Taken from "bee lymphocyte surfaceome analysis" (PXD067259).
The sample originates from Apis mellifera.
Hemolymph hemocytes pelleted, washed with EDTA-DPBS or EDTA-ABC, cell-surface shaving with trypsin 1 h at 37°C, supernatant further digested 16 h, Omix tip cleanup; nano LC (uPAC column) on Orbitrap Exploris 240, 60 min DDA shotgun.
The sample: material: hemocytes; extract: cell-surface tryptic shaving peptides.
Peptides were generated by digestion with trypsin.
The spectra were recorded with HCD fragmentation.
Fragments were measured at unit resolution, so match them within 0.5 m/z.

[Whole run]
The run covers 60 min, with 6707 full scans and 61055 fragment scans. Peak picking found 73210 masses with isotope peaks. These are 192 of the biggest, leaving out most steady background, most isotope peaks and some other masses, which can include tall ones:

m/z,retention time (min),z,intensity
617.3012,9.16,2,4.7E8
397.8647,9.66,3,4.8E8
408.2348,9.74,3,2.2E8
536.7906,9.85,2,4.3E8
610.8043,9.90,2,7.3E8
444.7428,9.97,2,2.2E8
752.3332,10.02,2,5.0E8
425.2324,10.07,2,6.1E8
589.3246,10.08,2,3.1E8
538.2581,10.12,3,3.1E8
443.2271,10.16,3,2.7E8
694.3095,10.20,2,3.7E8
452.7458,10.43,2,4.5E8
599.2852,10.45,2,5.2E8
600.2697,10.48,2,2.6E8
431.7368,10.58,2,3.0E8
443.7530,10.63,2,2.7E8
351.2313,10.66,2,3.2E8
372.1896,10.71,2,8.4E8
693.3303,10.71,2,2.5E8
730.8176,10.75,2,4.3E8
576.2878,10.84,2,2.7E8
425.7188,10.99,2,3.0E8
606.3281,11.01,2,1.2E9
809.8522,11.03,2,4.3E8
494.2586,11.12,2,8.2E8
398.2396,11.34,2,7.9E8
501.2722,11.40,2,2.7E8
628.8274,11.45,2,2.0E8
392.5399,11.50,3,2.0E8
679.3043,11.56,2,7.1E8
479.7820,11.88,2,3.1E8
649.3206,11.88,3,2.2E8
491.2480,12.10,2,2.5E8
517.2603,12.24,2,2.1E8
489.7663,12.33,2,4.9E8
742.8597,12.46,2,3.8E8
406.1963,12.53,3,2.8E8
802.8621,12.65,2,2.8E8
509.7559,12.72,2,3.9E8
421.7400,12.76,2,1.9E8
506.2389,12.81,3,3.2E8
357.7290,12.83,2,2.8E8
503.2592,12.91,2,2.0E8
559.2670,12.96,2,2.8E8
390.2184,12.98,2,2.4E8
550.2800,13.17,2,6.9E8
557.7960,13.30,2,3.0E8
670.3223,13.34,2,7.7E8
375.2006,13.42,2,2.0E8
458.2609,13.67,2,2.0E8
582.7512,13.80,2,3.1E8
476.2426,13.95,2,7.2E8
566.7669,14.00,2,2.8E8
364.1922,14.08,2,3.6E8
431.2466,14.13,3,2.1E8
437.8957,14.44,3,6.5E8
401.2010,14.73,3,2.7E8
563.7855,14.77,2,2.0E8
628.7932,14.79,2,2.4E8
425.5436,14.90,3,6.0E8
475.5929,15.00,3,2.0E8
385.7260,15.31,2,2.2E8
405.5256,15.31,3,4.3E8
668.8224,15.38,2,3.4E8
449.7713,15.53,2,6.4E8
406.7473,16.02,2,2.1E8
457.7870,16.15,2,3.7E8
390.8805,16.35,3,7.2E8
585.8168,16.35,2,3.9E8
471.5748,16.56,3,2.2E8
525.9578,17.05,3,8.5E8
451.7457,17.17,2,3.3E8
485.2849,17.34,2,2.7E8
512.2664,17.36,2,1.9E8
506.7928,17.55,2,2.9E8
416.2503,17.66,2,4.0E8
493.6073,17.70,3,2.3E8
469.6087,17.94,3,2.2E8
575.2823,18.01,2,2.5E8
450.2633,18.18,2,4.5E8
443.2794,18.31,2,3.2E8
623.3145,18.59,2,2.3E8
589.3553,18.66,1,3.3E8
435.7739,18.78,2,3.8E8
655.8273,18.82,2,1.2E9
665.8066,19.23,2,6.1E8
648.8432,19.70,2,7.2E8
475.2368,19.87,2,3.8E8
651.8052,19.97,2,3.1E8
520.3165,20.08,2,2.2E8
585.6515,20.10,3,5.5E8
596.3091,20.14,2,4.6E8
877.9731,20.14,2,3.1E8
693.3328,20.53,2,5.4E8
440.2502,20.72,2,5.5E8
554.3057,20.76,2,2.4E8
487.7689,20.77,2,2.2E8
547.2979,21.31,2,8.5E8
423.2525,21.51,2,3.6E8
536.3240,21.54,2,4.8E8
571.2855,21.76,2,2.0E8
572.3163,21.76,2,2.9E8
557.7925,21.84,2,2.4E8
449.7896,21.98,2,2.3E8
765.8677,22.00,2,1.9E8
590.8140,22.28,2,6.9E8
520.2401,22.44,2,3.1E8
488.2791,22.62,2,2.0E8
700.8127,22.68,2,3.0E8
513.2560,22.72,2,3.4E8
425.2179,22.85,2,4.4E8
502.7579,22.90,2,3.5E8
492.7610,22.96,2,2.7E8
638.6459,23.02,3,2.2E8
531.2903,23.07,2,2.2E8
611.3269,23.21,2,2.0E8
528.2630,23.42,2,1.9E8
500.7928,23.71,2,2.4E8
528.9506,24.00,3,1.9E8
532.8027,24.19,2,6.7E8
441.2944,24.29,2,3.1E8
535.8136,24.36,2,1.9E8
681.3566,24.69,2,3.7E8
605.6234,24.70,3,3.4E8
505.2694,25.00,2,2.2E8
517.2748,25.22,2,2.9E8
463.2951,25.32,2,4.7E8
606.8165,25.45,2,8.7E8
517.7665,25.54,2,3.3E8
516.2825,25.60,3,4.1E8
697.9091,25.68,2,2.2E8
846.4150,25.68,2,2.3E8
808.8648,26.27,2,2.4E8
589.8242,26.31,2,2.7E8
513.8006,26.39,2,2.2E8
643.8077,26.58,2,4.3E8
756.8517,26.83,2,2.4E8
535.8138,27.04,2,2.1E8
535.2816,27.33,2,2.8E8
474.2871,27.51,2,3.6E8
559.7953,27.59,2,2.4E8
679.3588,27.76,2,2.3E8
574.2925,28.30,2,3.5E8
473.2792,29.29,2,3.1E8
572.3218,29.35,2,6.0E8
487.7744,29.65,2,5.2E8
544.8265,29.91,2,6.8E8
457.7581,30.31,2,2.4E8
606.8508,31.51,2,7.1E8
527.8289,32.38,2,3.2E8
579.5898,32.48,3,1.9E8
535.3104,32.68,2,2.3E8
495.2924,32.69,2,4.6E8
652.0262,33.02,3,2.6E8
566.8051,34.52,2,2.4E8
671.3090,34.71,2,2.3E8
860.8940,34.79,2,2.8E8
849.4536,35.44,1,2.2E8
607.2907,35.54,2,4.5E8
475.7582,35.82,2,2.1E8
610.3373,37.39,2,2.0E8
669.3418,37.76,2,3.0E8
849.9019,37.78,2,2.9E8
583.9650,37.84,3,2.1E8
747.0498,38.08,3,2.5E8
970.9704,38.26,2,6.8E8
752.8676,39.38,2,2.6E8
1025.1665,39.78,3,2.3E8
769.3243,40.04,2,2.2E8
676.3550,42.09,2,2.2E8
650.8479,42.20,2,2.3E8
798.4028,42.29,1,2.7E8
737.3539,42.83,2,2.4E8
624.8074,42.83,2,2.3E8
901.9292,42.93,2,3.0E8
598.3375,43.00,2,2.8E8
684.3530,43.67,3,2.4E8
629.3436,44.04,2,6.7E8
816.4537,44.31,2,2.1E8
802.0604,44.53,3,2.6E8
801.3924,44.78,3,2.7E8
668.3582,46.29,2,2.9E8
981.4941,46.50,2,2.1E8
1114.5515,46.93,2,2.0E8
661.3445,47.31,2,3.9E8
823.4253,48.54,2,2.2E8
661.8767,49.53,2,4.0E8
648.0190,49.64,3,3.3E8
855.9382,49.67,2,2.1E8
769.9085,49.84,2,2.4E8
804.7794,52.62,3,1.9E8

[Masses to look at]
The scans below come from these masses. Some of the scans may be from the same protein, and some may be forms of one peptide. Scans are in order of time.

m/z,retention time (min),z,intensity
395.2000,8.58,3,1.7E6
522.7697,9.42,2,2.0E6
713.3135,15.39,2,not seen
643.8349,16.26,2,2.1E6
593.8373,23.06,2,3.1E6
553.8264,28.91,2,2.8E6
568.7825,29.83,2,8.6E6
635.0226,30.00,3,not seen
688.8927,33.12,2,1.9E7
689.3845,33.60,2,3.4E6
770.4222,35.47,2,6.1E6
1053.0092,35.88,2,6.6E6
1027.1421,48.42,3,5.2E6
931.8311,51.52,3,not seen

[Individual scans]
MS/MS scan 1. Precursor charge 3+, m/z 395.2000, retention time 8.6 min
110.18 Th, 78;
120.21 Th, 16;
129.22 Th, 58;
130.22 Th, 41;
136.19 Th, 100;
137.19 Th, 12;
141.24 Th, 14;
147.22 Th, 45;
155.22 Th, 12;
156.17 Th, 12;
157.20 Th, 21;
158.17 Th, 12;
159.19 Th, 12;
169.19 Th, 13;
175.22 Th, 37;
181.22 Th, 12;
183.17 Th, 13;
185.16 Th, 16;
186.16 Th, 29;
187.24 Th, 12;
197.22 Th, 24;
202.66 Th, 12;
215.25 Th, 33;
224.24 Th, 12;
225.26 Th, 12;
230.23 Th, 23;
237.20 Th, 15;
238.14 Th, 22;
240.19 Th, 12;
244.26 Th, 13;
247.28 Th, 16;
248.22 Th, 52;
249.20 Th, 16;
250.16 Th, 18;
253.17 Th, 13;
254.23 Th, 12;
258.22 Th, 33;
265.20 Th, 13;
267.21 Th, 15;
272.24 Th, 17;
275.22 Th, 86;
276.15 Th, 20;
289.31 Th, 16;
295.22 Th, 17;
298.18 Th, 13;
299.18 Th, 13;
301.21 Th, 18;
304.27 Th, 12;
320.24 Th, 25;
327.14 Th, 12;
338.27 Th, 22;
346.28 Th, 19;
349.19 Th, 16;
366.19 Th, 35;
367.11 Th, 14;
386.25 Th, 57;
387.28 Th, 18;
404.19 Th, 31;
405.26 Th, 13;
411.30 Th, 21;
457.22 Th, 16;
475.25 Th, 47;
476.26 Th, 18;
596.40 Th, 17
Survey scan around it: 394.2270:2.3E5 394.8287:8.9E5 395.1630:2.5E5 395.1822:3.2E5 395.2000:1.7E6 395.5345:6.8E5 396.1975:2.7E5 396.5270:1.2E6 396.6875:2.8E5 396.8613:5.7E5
Shortlist:
1. HHEALANYTK [99%]
Source protein: Small glutamine-rich tetratricopeptide repeat-containing protein alpha isoform X1 (409909, A0A7M7IGU7)
Fragment assignments:
110.18 → imm H
136.19 → imm Y
147.22 → y1
202.66 → b3(2+)
230.23 → y2-H2O
238.14 → b4(2+)
248.22 → y2
275.22 → b2
386.25 → b3-H2O
404.19 → b3
411.30 → y3
457.22 → b4-H2O
475.25 → b4
476.26 → b4 13C
596.40 → y5

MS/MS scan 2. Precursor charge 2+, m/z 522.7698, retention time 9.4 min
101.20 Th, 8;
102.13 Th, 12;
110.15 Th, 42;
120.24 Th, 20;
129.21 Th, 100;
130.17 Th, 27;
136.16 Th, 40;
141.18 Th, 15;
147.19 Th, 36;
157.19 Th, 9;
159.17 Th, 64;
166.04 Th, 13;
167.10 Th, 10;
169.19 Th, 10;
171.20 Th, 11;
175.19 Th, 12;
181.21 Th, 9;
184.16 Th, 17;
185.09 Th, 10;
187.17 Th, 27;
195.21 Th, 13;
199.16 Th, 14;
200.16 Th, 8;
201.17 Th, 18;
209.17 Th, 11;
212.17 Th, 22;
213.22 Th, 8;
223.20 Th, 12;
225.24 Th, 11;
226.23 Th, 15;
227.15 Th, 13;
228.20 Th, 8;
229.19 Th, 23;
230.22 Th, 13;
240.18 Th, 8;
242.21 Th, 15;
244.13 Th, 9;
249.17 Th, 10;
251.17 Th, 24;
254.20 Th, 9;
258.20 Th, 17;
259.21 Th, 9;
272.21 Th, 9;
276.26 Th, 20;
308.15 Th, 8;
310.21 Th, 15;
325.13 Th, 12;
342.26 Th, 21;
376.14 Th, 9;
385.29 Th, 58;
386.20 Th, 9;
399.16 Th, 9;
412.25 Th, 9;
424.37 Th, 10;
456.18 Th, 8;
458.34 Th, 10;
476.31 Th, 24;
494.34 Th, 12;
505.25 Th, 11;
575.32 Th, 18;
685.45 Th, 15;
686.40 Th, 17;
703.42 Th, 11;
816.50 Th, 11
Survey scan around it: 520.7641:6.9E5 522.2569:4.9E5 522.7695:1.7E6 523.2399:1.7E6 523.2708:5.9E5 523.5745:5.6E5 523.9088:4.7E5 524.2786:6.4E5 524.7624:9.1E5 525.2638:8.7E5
Shortlist:
1. NNLQVAEEK [99%]
Source protein: Small glutamine-rich tetratricopeptide repeat-containing protein alpha isoform X1 (409909, A0A7M7IGU7)
Fragment assignments:
129.21 → y1-H2O
147.19 → y1
201.17 → a2
212.17 → b2-NH3
229.19 → b2
258.20 → y2-H2O
276.26 → y2
325.13 → b3-NH3
342.26 → b3
458.34 → y4-H2O
476.31 → y4
575.32 → y5
685.45 → y6-H2O
686.40 → y6-NH3
703.42 → y6
816.50 → y7

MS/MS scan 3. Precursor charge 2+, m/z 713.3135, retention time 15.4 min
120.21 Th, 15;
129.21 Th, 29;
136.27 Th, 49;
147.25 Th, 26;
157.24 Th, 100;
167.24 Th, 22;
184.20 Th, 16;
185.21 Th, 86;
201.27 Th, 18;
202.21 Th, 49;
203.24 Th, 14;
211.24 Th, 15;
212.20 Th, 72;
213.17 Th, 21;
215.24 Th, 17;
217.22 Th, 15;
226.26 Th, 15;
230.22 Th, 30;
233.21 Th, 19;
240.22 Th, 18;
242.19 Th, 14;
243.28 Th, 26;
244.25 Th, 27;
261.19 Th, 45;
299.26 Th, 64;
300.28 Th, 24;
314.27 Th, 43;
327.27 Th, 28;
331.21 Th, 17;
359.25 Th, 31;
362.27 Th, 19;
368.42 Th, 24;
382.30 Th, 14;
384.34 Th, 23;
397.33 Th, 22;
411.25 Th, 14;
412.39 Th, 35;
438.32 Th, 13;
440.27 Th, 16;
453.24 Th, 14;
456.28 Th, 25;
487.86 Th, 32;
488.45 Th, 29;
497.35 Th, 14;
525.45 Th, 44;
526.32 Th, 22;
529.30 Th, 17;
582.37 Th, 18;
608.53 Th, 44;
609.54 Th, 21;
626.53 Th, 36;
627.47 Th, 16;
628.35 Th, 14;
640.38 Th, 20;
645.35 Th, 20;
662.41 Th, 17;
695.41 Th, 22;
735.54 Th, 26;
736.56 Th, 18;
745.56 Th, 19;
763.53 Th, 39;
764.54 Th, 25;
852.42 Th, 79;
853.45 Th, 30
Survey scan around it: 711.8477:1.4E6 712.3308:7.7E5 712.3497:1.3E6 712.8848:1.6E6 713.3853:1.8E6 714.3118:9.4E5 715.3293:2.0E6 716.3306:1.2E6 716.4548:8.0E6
Shortlist:
1. ALEMEPDNESYK [99%]
Source protein: Small glutamine-rich tetratricopeptide repeat-containing protein alpha isoform X1 (409909, A0A7M7IGU7)
Fragment assignments:
129.21 → y1-H2O
136.27 → imm Y
147.25 → y1
157.24 → a2
167.24 → b2-H2O
185.21 → b2
314.27 → b3
397.33 → y3
640.38 → y5
852.42 → y7
853.45 → y7 13C

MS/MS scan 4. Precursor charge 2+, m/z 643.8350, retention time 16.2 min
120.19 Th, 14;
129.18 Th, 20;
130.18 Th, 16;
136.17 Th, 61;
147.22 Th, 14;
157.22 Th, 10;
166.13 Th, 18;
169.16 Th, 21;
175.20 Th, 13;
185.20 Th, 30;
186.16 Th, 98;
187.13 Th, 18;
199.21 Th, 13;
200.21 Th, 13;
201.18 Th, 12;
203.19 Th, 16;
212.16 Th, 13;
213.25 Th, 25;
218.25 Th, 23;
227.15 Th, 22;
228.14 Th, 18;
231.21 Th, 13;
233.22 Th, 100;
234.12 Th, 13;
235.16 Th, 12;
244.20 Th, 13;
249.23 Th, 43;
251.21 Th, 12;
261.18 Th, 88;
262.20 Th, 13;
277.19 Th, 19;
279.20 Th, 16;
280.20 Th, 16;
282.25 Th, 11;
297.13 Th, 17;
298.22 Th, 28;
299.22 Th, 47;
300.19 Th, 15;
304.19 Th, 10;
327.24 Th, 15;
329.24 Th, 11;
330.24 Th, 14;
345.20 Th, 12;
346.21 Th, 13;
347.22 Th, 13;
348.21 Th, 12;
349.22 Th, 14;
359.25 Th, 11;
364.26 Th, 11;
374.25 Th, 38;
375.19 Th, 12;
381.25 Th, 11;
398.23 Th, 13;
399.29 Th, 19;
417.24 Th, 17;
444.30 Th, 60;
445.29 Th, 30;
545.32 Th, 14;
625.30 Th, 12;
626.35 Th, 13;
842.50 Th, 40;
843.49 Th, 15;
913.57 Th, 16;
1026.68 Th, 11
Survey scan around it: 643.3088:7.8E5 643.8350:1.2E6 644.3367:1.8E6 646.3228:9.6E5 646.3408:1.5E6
Shortlist:
1. PYLAPEATPEAK [99%]
Source protein: Small glutamine-rich tetratricopeptide repeat-containing protein alpha isoform X1 (409909, A0A7M7IGU7)
Fragment assignments:
129.18 → y1-H2O
136.17 → imm Y
147.22 → y1
218.25 → y2
233.22 → a2
261.18 → b2
329.24 → y3-H2O
330.24 → y3-NH3
346.21 → a3
347.22 → y3
374.25 → b3
375.19 → b3 13C
417.24 → a4
444.30 → y4
545.32 → y5
842.50 → y8
913.57 → y9
1026.68 → y10

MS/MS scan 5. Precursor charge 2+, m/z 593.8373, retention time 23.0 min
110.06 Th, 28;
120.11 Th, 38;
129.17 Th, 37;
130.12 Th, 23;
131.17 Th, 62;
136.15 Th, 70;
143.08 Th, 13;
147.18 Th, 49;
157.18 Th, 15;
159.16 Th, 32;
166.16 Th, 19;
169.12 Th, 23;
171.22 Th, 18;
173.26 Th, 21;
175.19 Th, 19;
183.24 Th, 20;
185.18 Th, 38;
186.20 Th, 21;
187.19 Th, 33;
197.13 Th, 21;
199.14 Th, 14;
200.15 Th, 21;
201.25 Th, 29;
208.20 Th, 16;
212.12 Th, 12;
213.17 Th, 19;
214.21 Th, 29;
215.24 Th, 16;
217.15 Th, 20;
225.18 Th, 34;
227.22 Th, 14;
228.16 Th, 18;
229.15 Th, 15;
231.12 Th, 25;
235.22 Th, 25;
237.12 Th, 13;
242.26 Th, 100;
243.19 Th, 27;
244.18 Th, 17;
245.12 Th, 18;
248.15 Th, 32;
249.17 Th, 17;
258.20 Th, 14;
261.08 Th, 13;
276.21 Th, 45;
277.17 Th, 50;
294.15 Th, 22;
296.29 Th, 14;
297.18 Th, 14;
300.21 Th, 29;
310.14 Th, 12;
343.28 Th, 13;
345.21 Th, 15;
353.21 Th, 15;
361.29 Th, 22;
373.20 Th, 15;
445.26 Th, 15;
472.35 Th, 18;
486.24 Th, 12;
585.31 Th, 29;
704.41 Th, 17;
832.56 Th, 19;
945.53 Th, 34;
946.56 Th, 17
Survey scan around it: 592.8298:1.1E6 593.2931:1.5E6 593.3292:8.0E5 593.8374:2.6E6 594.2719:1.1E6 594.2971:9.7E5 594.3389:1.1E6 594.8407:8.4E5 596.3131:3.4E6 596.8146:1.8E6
Shortlist:
1. IQIQEDVITK [99%]
Source protein: Leucine-rich repeat-containing protein DDB_G0290503 (LOC726379, A0A7M7M4L2)
Fragment assignments:
129.17 → y1-H2O
147.18 → y1
214.21 → a2
225.18 → b2-NH3
242.26 → b2
248.15 → y2
343.28 → y3-H2O
361.29 → y3
704.41 → y6
832.56 → y7
945.53 → y8
946.56 → y8 13C

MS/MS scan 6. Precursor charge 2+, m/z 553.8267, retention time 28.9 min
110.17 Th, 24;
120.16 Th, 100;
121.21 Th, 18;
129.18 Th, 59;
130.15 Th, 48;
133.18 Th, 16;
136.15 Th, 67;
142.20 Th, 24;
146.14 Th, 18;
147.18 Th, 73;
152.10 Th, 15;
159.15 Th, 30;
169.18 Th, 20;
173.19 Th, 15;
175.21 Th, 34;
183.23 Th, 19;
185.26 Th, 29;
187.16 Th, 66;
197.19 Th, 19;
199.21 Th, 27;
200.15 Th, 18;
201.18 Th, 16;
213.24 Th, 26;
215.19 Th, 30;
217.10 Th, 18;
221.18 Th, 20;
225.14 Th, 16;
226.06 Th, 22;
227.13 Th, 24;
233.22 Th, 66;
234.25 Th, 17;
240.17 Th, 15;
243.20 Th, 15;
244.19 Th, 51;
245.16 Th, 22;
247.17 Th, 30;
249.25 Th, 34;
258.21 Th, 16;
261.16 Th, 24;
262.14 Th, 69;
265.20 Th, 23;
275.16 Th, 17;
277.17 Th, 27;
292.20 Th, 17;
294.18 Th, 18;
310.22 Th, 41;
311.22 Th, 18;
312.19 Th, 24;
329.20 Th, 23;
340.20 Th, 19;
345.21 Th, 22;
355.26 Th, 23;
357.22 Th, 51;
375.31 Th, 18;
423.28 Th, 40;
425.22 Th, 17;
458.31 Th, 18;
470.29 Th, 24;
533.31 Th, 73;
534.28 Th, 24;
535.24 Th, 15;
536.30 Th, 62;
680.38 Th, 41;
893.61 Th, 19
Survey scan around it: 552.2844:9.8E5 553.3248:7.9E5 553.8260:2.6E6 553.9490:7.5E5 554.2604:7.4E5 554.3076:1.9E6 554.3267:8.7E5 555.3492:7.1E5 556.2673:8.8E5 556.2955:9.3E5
Shortlist:
1. LTDQLIIYK [99%]
Source protein: Leucine-rich repeat-containing protein DDB_G0290503 (LOC726379, A0A7M7M4L2)
Fragment assignments:
129.18 → y1-H2O
136.15 → imm Y
147.18 → y1
187.16 → a2
197.19 → b2-H2O
215.19 → b2
292.20 → y2-H2O
310.22 → y2
312.19 → b3-H2O
423.28 → y3
458.31 → b4
536.30 → y4

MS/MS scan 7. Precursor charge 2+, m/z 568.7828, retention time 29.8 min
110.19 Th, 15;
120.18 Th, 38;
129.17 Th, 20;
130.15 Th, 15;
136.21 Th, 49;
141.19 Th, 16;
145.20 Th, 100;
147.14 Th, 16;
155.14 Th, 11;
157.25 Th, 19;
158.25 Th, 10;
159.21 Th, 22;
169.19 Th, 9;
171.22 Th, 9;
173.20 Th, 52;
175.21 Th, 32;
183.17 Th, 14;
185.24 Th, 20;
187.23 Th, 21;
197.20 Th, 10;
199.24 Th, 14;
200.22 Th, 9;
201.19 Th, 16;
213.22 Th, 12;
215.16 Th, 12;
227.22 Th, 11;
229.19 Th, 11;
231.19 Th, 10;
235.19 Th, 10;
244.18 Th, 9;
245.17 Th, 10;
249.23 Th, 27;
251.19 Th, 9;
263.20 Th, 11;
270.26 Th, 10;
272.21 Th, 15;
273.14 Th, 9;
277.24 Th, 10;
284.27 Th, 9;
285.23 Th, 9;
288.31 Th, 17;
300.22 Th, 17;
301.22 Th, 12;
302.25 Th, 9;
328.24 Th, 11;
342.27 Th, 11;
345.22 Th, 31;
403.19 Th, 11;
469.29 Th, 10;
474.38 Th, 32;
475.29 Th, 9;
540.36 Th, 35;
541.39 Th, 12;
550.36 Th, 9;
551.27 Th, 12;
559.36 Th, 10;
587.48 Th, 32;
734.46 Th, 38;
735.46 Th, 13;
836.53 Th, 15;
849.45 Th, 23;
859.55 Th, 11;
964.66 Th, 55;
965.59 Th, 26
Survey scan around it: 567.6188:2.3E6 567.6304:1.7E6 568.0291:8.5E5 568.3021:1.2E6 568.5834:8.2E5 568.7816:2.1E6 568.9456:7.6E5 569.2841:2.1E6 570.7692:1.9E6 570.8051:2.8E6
Shortlist:
1. TADDFIEGLR [99%]
Source protein: Myosin-2 essential light chain isoform X1 (551149, A0A7M7GKN2)
Fragment assignments:
120.18 → imm F
145.20 → a2
155.14 → b2-H2O
157.25 → y1-H2O
173.20 → b2
175.21 → y1
270.26 → y2-H2O or b3-H2O
288.31 → y2 or b3
345.22 → y3
403.19 → b4
474.38 → y4
475.29 → y4 13C
550.36 → b5
587.48 → y5
734.46 → y6
735.46 → y6 13C
849.45 → b8 or y7
964.66 → y8
965.59 → y8 13C

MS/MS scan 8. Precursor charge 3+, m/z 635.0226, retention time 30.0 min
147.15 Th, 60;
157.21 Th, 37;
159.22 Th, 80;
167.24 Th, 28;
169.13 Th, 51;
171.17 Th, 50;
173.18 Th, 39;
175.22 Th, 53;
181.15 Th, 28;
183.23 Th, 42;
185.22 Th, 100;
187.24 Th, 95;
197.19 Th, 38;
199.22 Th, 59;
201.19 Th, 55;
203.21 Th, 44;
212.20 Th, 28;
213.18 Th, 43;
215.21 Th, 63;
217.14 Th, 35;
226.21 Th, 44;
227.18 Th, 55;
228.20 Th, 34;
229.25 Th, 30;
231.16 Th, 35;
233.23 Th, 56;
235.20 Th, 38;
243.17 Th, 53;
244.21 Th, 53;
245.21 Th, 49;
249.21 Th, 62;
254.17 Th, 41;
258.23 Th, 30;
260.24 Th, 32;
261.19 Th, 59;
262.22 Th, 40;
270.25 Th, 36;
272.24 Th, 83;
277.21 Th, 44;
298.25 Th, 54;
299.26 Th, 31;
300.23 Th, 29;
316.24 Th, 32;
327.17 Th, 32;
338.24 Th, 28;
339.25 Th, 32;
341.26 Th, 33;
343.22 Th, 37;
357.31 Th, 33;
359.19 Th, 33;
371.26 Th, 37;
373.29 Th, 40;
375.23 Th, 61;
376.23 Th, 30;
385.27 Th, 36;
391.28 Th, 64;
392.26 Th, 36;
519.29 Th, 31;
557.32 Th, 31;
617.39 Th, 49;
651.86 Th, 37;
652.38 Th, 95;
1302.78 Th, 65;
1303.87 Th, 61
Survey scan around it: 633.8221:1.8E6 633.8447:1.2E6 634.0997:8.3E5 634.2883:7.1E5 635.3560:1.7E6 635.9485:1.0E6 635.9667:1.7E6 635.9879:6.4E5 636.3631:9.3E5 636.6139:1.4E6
Shortlist:
1. VSTTIVPTTQEINKPFK [90%]
Source protein: Low-density lipoprotein receptor isoform X1 (LOC412401, A0A7M7MGT1)
Fragment assignments:
147.15 → y1
159.22 → a2
187.24 → b2
260.24 → a3
373.29 → y3-H2O
391.28 → y3
519.29 → y4
651.86 → y11(2+)
1302.78 → y11
1303.87 → y11 13C

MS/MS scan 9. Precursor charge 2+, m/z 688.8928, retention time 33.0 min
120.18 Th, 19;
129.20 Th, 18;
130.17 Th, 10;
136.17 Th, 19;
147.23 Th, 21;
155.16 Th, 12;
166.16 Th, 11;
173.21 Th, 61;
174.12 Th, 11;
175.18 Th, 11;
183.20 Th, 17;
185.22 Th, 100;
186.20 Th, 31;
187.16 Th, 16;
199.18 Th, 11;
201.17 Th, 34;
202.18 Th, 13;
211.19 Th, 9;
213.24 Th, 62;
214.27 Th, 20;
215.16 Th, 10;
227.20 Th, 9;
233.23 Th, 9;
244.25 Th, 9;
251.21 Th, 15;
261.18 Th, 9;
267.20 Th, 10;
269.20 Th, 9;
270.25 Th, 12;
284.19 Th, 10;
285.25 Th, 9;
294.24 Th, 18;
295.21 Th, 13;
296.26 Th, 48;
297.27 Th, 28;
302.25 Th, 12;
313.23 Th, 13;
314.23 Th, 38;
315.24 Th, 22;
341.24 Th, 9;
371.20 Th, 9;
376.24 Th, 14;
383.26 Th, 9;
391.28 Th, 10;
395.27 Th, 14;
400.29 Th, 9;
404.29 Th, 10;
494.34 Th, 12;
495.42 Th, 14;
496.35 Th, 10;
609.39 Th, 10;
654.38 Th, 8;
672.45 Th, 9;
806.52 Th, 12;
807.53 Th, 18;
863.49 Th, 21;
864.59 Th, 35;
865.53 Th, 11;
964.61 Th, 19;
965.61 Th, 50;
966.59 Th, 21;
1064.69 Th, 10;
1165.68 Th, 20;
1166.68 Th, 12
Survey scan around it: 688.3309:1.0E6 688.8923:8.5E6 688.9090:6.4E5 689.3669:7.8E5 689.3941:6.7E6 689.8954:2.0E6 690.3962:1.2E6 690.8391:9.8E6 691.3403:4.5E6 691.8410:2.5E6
Shortlist:
1. IVTVTGPTNSIFK [99%]
Source protein: Poly(RC)-binding protein 4 isoform X1 (LOC408372, A0A7M7IIY9)
Fragment assignments:
120.18 → imm F
129.20 → y1-H2O
147.23 → y1
185.22 → a2
213.24 → b2
294.24 → y2
296.26 → b3-H2O
314.23 → b3
494.34 → y4
806.52 → y7
863.49 → y8
964.61 → y9

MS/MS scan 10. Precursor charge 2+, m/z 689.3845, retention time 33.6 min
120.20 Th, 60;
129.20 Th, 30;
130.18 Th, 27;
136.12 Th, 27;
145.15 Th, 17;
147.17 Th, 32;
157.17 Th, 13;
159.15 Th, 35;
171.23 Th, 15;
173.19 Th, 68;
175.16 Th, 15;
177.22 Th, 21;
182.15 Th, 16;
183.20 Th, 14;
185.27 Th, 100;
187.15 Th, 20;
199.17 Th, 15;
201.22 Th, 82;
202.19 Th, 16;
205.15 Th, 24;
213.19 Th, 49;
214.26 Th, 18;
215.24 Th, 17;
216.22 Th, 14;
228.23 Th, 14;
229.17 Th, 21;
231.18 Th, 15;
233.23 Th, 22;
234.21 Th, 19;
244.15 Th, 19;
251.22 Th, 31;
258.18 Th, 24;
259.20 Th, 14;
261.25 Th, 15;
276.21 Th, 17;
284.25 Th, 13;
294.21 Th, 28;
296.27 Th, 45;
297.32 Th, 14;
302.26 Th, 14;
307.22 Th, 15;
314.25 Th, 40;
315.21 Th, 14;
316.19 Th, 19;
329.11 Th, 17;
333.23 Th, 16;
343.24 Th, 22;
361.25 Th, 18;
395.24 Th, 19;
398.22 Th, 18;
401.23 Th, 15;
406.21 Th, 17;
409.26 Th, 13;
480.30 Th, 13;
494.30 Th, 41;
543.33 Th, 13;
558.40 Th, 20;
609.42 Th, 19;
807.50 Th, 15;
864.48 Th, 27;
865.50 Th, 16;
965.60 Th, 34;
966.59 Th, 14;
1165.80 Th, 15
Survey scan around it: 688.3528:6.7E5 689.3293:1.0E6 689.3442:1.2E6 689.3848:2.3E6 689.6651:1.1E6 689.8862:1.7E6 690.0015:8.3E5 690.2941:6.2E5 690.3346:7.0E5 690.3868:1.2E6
Against scan 9, the neutral mass is about 0.98 Da heavier. The peaks in common include that scan's b2, b3, y1, y2 and y4.
Shortlist:
1. IVTVTGPTN(deam)SIFK [98%]
Source protein: Poly(RC)-binding protein 4 isoform X1 (LOC408372, A0A7M7IIY9)
Fragment assignments:
120.20 → imm F
129.20 → y1-H2O
147.17 → y1
185.27 → a2
213.19 → b2
276.21 → y2-H2O
294.21 → y2
296.27 → b3-H2O
314.25 → b3
395.24 → b4-H2O or y7-H2O(2+)
494.30 → y4
543.33 → a6
609.42 → y5
807.50 → y7
864.48 → y8
865.50 → y8 13C
965.60 → y9
966.59 → y9 13C

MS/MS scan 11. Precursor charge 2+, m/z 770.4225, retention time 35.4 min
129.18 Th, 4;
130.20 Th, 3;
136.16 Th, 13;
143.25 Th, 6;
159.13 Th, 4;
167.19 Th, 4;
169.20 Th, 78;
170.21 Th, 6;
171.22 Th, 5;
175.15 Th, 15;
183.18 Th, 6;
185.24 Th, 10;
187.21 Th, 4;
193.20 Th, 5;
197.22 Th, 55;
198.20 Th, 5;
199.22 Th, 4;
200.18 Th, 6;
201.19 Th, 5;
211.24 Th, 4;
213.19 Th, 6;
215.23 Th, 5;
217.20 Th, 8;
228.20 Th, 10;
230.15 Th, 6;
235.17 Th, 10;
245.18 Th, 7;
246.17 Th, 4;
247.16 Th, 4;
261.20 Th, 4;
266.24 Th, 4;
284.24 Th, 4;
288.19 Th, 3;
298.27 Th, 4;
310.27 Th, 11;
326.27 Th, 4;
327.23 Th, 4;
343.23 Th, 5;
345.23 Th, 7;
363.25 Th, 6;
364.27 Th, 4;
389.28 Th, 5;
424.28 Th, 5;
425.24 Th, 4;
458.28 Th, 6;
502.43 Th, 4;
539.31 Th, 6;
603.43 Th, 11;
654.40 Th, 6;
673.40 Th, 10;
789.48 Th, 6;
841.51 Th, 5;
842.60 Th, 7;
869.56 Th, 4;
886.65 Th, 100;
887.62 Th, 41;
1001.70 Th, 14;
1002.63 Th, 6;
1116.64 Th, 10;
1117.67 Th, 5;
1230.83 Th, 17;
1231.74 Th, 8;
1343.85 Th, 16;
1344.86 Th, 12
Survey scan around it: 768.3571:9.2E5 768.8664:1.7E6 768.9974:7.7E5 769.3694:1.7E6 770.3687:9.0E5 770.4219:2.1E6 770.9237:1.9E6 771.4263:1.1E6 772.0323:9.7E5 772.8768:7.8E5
Shortlist:
1. PVLNDDPSVTLTIR [99%]
Source protein: Poly(RC)-binding protein 4 isoform X1 (LOC408372, A0A7M7IIY9)
Fragment assignments:
169.20 → a2
175.15 → y1
197.22 → b2
288.19 → y2
310.27 → b3
389.28 → y3
424.28 → b4
502.43 → y4
539.31 → b5
603.43 → y5
654.40 → b6
789.48 → y7
869.56 → y8-NH3
886.65 → y8
887.62 → y8 13C
1001.70 → y9
1002.63 → y9 13C
1116.64 → y10
1117.67 → y10 13C
1230.83 → y11
1231.74 → y11 13C
1343.85 → y12
1344.86 → y12 13C

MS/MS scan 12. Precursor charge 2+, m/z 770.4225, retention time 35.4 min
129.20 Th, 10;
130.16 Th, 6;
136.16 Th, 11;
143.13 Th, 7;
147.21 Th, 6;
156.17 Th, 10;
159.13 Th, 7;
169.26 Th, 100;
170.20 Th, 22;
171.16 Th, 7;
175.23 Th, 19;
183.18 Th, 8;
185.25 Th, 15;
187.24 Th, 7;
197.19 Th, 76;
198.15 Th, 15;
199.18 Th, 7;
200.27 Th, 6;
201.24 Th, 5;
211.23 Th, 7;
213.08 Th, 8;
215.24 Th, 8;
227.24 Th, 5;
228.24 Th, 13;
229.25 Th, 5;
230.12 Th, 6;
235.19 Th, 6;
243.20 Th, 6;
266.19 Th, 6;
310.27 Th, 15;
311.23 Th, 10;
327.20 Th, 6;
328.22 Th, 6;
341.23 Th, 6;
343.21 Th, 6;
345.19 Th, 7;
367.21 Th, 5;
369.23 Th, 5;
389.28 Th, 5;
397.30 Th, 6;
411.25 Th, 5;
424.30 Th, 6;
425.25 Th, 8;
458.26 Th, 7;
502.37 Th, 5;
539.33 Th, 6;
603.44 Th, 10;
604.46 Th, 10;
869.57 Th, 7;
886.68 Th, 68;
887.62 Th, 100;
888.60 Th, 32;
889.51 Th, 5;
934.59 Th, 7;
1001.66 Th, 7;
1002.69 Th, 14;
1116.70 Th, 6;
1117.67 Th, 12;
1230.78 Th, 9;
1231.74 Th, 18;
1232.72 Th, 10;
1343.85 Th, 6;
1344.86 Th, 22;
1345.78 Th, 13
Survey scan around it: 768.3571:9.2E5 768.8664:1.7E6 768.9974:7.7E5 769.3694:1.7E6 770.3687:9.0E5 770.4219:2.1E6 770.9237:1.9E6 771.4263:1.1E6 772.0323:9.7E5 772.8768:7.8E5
The same precursor as scan 11 and at about the same time. Shared peaks include that scan's y3, y4, y5, y8, y9, y10, y11 and y12.
Shortlist:
1. PVLNDDPSVTLTIR [99%]
Source protein: Poly(RC)-binding protein 4 isoform X1 (LOC408372, A0A7M7IIY9)
Fragment assignments:
169.26 → a2
175.23 → y1
197.19 → b2
310.27 → b3
389.28 → y3
424.30 → b4
502.37 → y4
539.33 → b5
603.44 → y5
869.57 → y8-NH3
886.68 → y8
1001.66 → y9
1116.70 → y10
1230.78 → y11
1343.85 → y12

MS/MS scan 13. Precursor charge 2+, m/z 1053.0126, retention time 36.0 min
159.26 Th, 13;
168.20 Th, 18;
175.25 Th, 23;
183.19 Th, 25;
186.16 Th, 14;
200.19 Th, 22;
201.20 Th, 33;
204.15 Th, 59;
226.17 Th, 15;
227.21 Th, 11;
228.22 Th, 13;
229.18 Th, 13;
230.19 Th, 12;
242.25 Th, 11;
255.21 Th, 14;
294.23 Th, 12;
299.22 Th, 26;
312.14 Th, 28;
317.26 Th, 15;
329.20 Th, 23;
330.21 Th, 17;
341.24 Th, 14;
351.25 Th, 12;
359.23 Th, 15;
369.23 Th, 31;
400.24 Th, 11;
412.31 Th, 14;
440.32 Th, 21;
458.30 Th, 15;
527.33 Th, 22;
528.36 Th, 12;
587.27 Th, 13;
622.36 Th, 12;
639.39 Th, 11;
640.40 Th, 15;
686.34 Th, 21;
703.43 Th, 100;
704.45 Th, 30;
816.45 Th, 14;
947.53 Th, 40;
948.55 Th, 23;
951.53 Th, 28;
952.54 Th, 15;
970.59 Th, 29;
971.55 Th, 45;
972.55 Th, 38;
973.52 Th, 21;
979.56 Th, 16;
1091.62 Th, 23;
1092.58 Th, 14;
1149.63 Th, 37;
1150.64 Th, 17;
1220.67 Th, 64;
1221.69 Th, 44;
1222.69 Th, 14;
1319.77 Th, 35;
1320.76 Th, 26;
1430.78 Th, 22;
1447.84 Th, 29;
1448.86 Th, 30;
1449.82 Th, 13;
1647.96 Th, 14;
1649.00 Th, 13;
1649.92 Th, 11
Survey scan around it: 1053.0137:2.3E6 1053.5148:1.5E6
Shortlist:
1. EVTGASIQVASDMLPNSTER [99%]
Source protein: Poly(RC)-binding protein 4 isoform X1 (LOC408372, A0A7M7IIY9)
Fragment assignments:
175.25 → y1
201.20 → a2
229.18 → b2
359.23 → a4
369.23 → b4-H2O
440.32 → b5-H2O
458.30 → b5
527.33 → b6-H2O
640.40 → b7-H2O
686.34 → y6-NH3
703.43 → y6
704.45 → y6 13C
816.45 → y7
947.53 → y8
948.55 → y8 13C
1149.63 → y10
1150.64 → y10 13C
1220.67 → y11
1221.69 → y11 13C
1319.77 → y12
1320.76 → y12 13C
1430.78 → y13-NH3
1447.84 → y13
1448.86 → y13 13C
1647.96 → y15
1649.00 → y15 13C

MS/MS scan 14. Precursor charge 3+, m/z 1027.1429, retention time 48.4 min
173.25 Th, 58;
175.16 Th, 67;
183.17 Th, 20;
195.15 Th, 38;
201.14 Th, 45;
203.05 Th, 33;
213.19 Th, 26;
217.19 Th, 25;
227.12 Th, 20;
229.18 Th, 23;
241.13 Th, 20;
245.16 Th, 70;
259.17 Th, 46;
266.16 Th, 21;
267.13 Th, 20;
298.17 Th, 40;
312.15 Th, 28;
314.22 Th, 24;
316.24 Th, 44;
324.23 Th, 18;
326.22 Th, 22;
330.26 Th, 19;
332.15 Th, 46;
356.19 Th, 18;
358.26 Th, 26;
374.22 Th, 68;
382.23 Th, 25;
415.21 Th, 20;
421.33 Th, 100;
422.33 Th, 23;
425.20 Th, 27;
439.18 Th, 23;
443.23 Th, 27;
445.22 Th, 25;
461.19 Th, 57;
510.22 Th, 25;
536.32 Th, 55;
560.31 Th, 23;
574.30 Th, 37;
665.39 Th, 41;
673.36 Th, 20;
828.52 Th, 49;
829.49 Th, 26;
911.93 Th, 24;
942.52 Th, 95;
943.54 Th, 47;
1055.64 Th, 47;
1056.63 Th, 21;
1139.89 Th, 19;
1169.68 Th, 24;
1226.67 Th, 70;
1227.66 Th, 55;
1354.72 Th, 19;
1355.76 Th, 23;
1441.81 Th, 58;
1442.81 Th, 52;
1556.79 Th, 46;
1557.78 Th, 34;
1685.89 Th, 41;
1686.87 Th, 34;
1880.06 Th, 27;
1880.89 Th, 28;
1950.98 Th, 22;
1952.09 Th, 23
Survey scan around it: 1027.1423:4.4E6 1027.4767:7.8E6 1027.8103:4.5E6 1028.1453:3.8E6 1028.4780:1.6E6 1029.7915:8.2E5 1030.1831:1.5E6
Shortlist:
1. LSDEEVETLLAGHEDSQGNINYEDFVR [99%]
Source protein: Myosin-2 essential light chain isoform X1 (551149, A0A7M7GKN2)
Fragment assignments:
173.25 → a2
175.16 → y1
183.17 → b2-H2O
201.14 → b2
316.24 → b3
421.33 → y3
422.33 → y3 13C
445.22 → b4
536.32 → y4
574.30 → b5
665.39 → y5
673.36 → b6
828.52 → y6
829.49 → y6 13C
911.93 → y15(2+)
942.52 → y7
943.54 → y7 13C
1055.64 → y8
1056.63 → y8 13C
1139.89 → y20(2+)
1169.68 → y9
1226.67 → y10
1227.66 → y10 13C
1354.72 → y11
1441.81 → y12
1442.81 → y12 13C
1556.79 → y13
1557.78 → y13 13C
1685.89 → y14
1686.87 → y14 13C
1950.98 → y17
1952.09 → y17 13C

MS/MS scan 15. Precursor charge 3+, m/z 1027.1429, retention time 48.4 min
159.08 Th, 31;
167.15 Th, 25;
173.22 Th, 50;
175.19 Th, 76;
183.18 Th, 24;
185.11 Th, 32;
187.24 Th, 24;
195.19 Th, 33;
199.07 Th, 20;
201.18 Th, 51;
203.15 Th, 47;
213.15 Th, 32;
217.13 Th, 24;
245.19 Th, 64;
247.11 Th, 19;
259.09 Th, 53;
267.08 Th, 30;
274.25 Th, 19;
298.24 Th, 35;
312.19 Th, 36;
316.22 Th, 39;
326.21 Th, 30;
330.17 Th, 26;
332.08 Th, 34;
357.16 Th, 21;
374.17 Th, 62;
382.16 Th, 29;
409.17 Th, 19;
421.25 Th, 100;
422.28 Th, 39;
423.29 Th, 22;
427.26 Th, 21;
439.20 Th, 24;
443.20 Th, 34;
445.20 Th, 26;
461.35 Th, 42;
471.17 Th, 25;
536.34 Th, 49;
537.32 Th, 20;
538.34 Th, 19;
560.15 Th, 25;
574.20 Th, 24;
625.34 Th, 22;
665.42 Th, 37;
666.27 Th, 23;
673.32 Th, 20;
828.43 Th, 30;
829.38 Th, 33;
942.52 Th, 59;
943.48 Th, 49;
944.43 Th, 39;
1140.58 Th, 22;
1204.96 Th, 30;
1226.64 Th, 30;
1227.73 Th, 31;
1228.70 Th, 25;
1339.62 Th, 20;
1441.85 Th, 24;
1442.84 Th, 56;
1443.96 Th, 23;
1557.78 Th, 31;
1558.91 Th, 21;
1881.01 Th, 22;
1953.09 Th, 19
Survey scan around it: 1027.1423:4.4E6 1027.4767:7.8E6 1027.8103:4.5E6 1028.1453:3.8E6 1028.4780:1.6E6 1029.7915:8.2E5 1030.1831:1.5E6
Same precursor as scan 14 and at about the same time. Recurring here: that scan's y1, y3, y4, y5, y6, y7, y10 and y12.
Shortlist:
1. LSDEEVETLLAGHEDSQGNINYEDFVR [99%]
Source protein: Myosin-2 essential light chain isoform X1 (551149, A0A7M7GKN2)
Fragment assignments:
173.22 → a2
175.19 → y1
183.18 → b2-H2O
201.18 → b2
274.25 → y2
298.24 → b3-H2O
316.22 → b3
421.25 → y3
422.28 → y3 13C
427.26 → b4-H2O
445.20 → b4
536.34 → y4
537.32 → y4 13C
574.20 → b5
665.42 → y5
673.32 → b6
828.43 → y6
942.52 → y7
1226.64 → y10
1441.85 → y12

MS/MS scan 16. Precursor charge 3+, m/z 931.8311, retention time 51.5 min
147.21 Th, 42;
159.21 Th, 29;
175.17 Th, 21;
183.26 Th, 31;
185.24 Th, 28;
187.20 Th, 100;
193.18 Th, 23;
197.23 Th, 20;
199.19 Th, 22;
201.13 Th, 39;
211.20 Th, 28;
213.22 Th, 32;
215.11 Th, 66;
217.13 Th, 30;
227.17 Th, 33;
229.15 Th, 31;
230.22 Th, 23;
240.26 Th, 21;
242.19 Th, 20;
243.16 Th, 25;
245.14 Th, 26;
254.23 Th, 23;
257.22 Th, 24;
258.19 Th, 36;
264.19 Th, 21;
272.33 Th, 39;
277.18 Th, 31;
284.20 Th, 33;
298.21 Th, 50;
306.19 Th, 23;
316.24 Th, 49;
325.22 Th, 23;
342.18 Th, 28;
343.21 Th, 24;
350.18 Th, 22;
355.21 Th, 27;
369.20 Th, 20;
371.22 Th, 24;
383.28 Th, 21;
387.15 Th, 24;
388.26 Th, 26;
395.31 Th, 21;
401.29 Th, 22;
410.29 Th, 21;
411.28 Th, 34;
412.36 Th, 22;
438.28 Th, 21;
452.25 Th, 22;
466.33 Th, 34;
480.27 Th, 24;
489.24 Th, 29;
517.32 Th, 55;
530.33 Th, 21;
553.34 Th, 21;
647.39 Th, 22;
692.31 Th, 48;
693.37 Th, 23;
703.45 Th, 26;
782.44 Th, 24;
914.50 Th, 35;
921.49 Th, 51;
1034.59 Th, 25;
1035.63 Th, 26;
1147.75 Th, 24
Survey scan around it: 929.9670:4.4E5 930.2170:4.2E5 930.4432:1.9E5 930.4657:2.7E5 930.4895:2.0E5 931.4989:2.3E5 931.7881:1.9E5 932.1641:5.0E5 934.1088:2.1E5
Shortlist:
1. TITITGNPDAVSLAQYLISMSVELQK isolated at M+1 [90%]
Source protein: Poly(RC)-binding protein 4 isoform X1 (LOC408372, A0A7M7IIY9)
Fragment assignments:
147.21 → y1
187.20 → a2
197.23 → b2-H2O
215.11 → b2
257.22 → y2-H2O
258.19 → y2-NH3
298.21 → b3-H2O
316.24 → b3
371.22 → y3-NH3
388.26 → y3
401.29 → a4
411.28 → b4-H2O
517.32 → y4
530.33 → b5
703.45 → y6
921.49 → y8
1034.59 → y9
1147.75 → y10

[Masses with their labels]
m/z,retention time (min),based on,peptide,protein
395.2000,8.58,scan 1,HHEALANYTK,Small glutamine-rich tetratricopeptide repeat-containing protein alpha isoform X1 (A0A7M7IGU7)
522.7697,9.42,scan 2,NNLQVAEEK,Small glutamine-rich tetratricopeptide repeat-containing protein alpha isoform X1 (A0A7M7IGU7)
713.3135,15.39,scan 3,ALEMEPDNESYK,Small glutamine-rich tetratricopeptide repeat-containing protein alpha isoform X1 (A0A7M7IGU7)
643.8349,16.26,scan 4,PYLAPEATPEAK,Small glutamine-rich tetratricopeptide repeat-containing protein alpha isoform X1 (A0A7M7IGU7)
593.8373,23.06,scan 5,IQIQEDVITK,Leucine-rich repeat-containing protein DDB_G0290503 (A0A7M7M4L2)
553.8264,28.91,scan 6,LTDQLIIYK,Leucine-rich repeat-containing protein DDB_G0290503 (A0A7M7M4L2)
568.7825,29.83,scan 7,TADDFIEGLR,Myosin-2 essential light chain isoform X1 (A0A7M7GKN2)
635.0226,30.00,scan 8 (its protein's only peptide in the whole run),VSTTIVPTTQEINKPFK,Low-density lipoprotein receptor isoform X1 (A0A7M7MGT1) (rests on one peptide)
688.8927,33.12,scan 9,IVTVTGPTNSIFK,Poly(RC)-binding protein 4 isoform X1 (A0A7M7IIY9)
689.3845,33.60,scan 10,IVTVTGPTN(deam)SIFK,Poly(RC)-binding protein 4 isoform X1 (A0A7M7IIY9)
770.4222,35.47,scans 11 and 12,PVLNDDPSVTLTIR,Poly(RC)-binding protein 4 isoform X1 (A0A7M7IIY9)
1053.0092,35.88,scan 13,EVTGASIQVASDMLPNSTER,Poly(RC)-binding protein 4 isoform X1 (A0A7M7IIY9)
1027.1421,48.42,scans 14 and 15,LSDEEVETLLAGHEDSQGNINYEDFVR,Myosin-2 essential light chain isoform X1 (A0A7M7GKN2)
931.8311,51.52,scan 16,TITITGNPDAVSLAQYLISMSVELQK isolated at M+1,Poly(RC)-binding protein 4 isoform X1 (A0A7M7IIY9)

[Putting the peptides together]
- Scans 1, 2, 3 and 4: 4 peptides of Small glutamine-rich tetratricopeptide repeat-containing protein alpha isoform X1 (409909, A0A7M7IGU7). These scans cover residues 87-98, 117-126 and 195-215 of its 318 residues.
- Scans 5 and 6: 2 peptides of Leucine-rich repeat-containing protein DDB_G0290503 (LOC726379, A0A7M7M4L2). These scans cover residues 601-619 of its 905 residues.
- Scans 7, 14 and 15: 2 peptides of Myosin-2 essential light chain isoform X1 (551149, A0A7M7GKN2). These scans cover residues 89-98 and 124-150 of its 155 residues.
- Scans 9, 10, 11, 12, 13 and 16: 4 peptides of Poly(RC)-binding protein 4 isoform X1 (LOC408372, A0A7M7IIY9). These scans cover residues 8-21, 62-74, 131-150 and 415-440 of its 560 residues.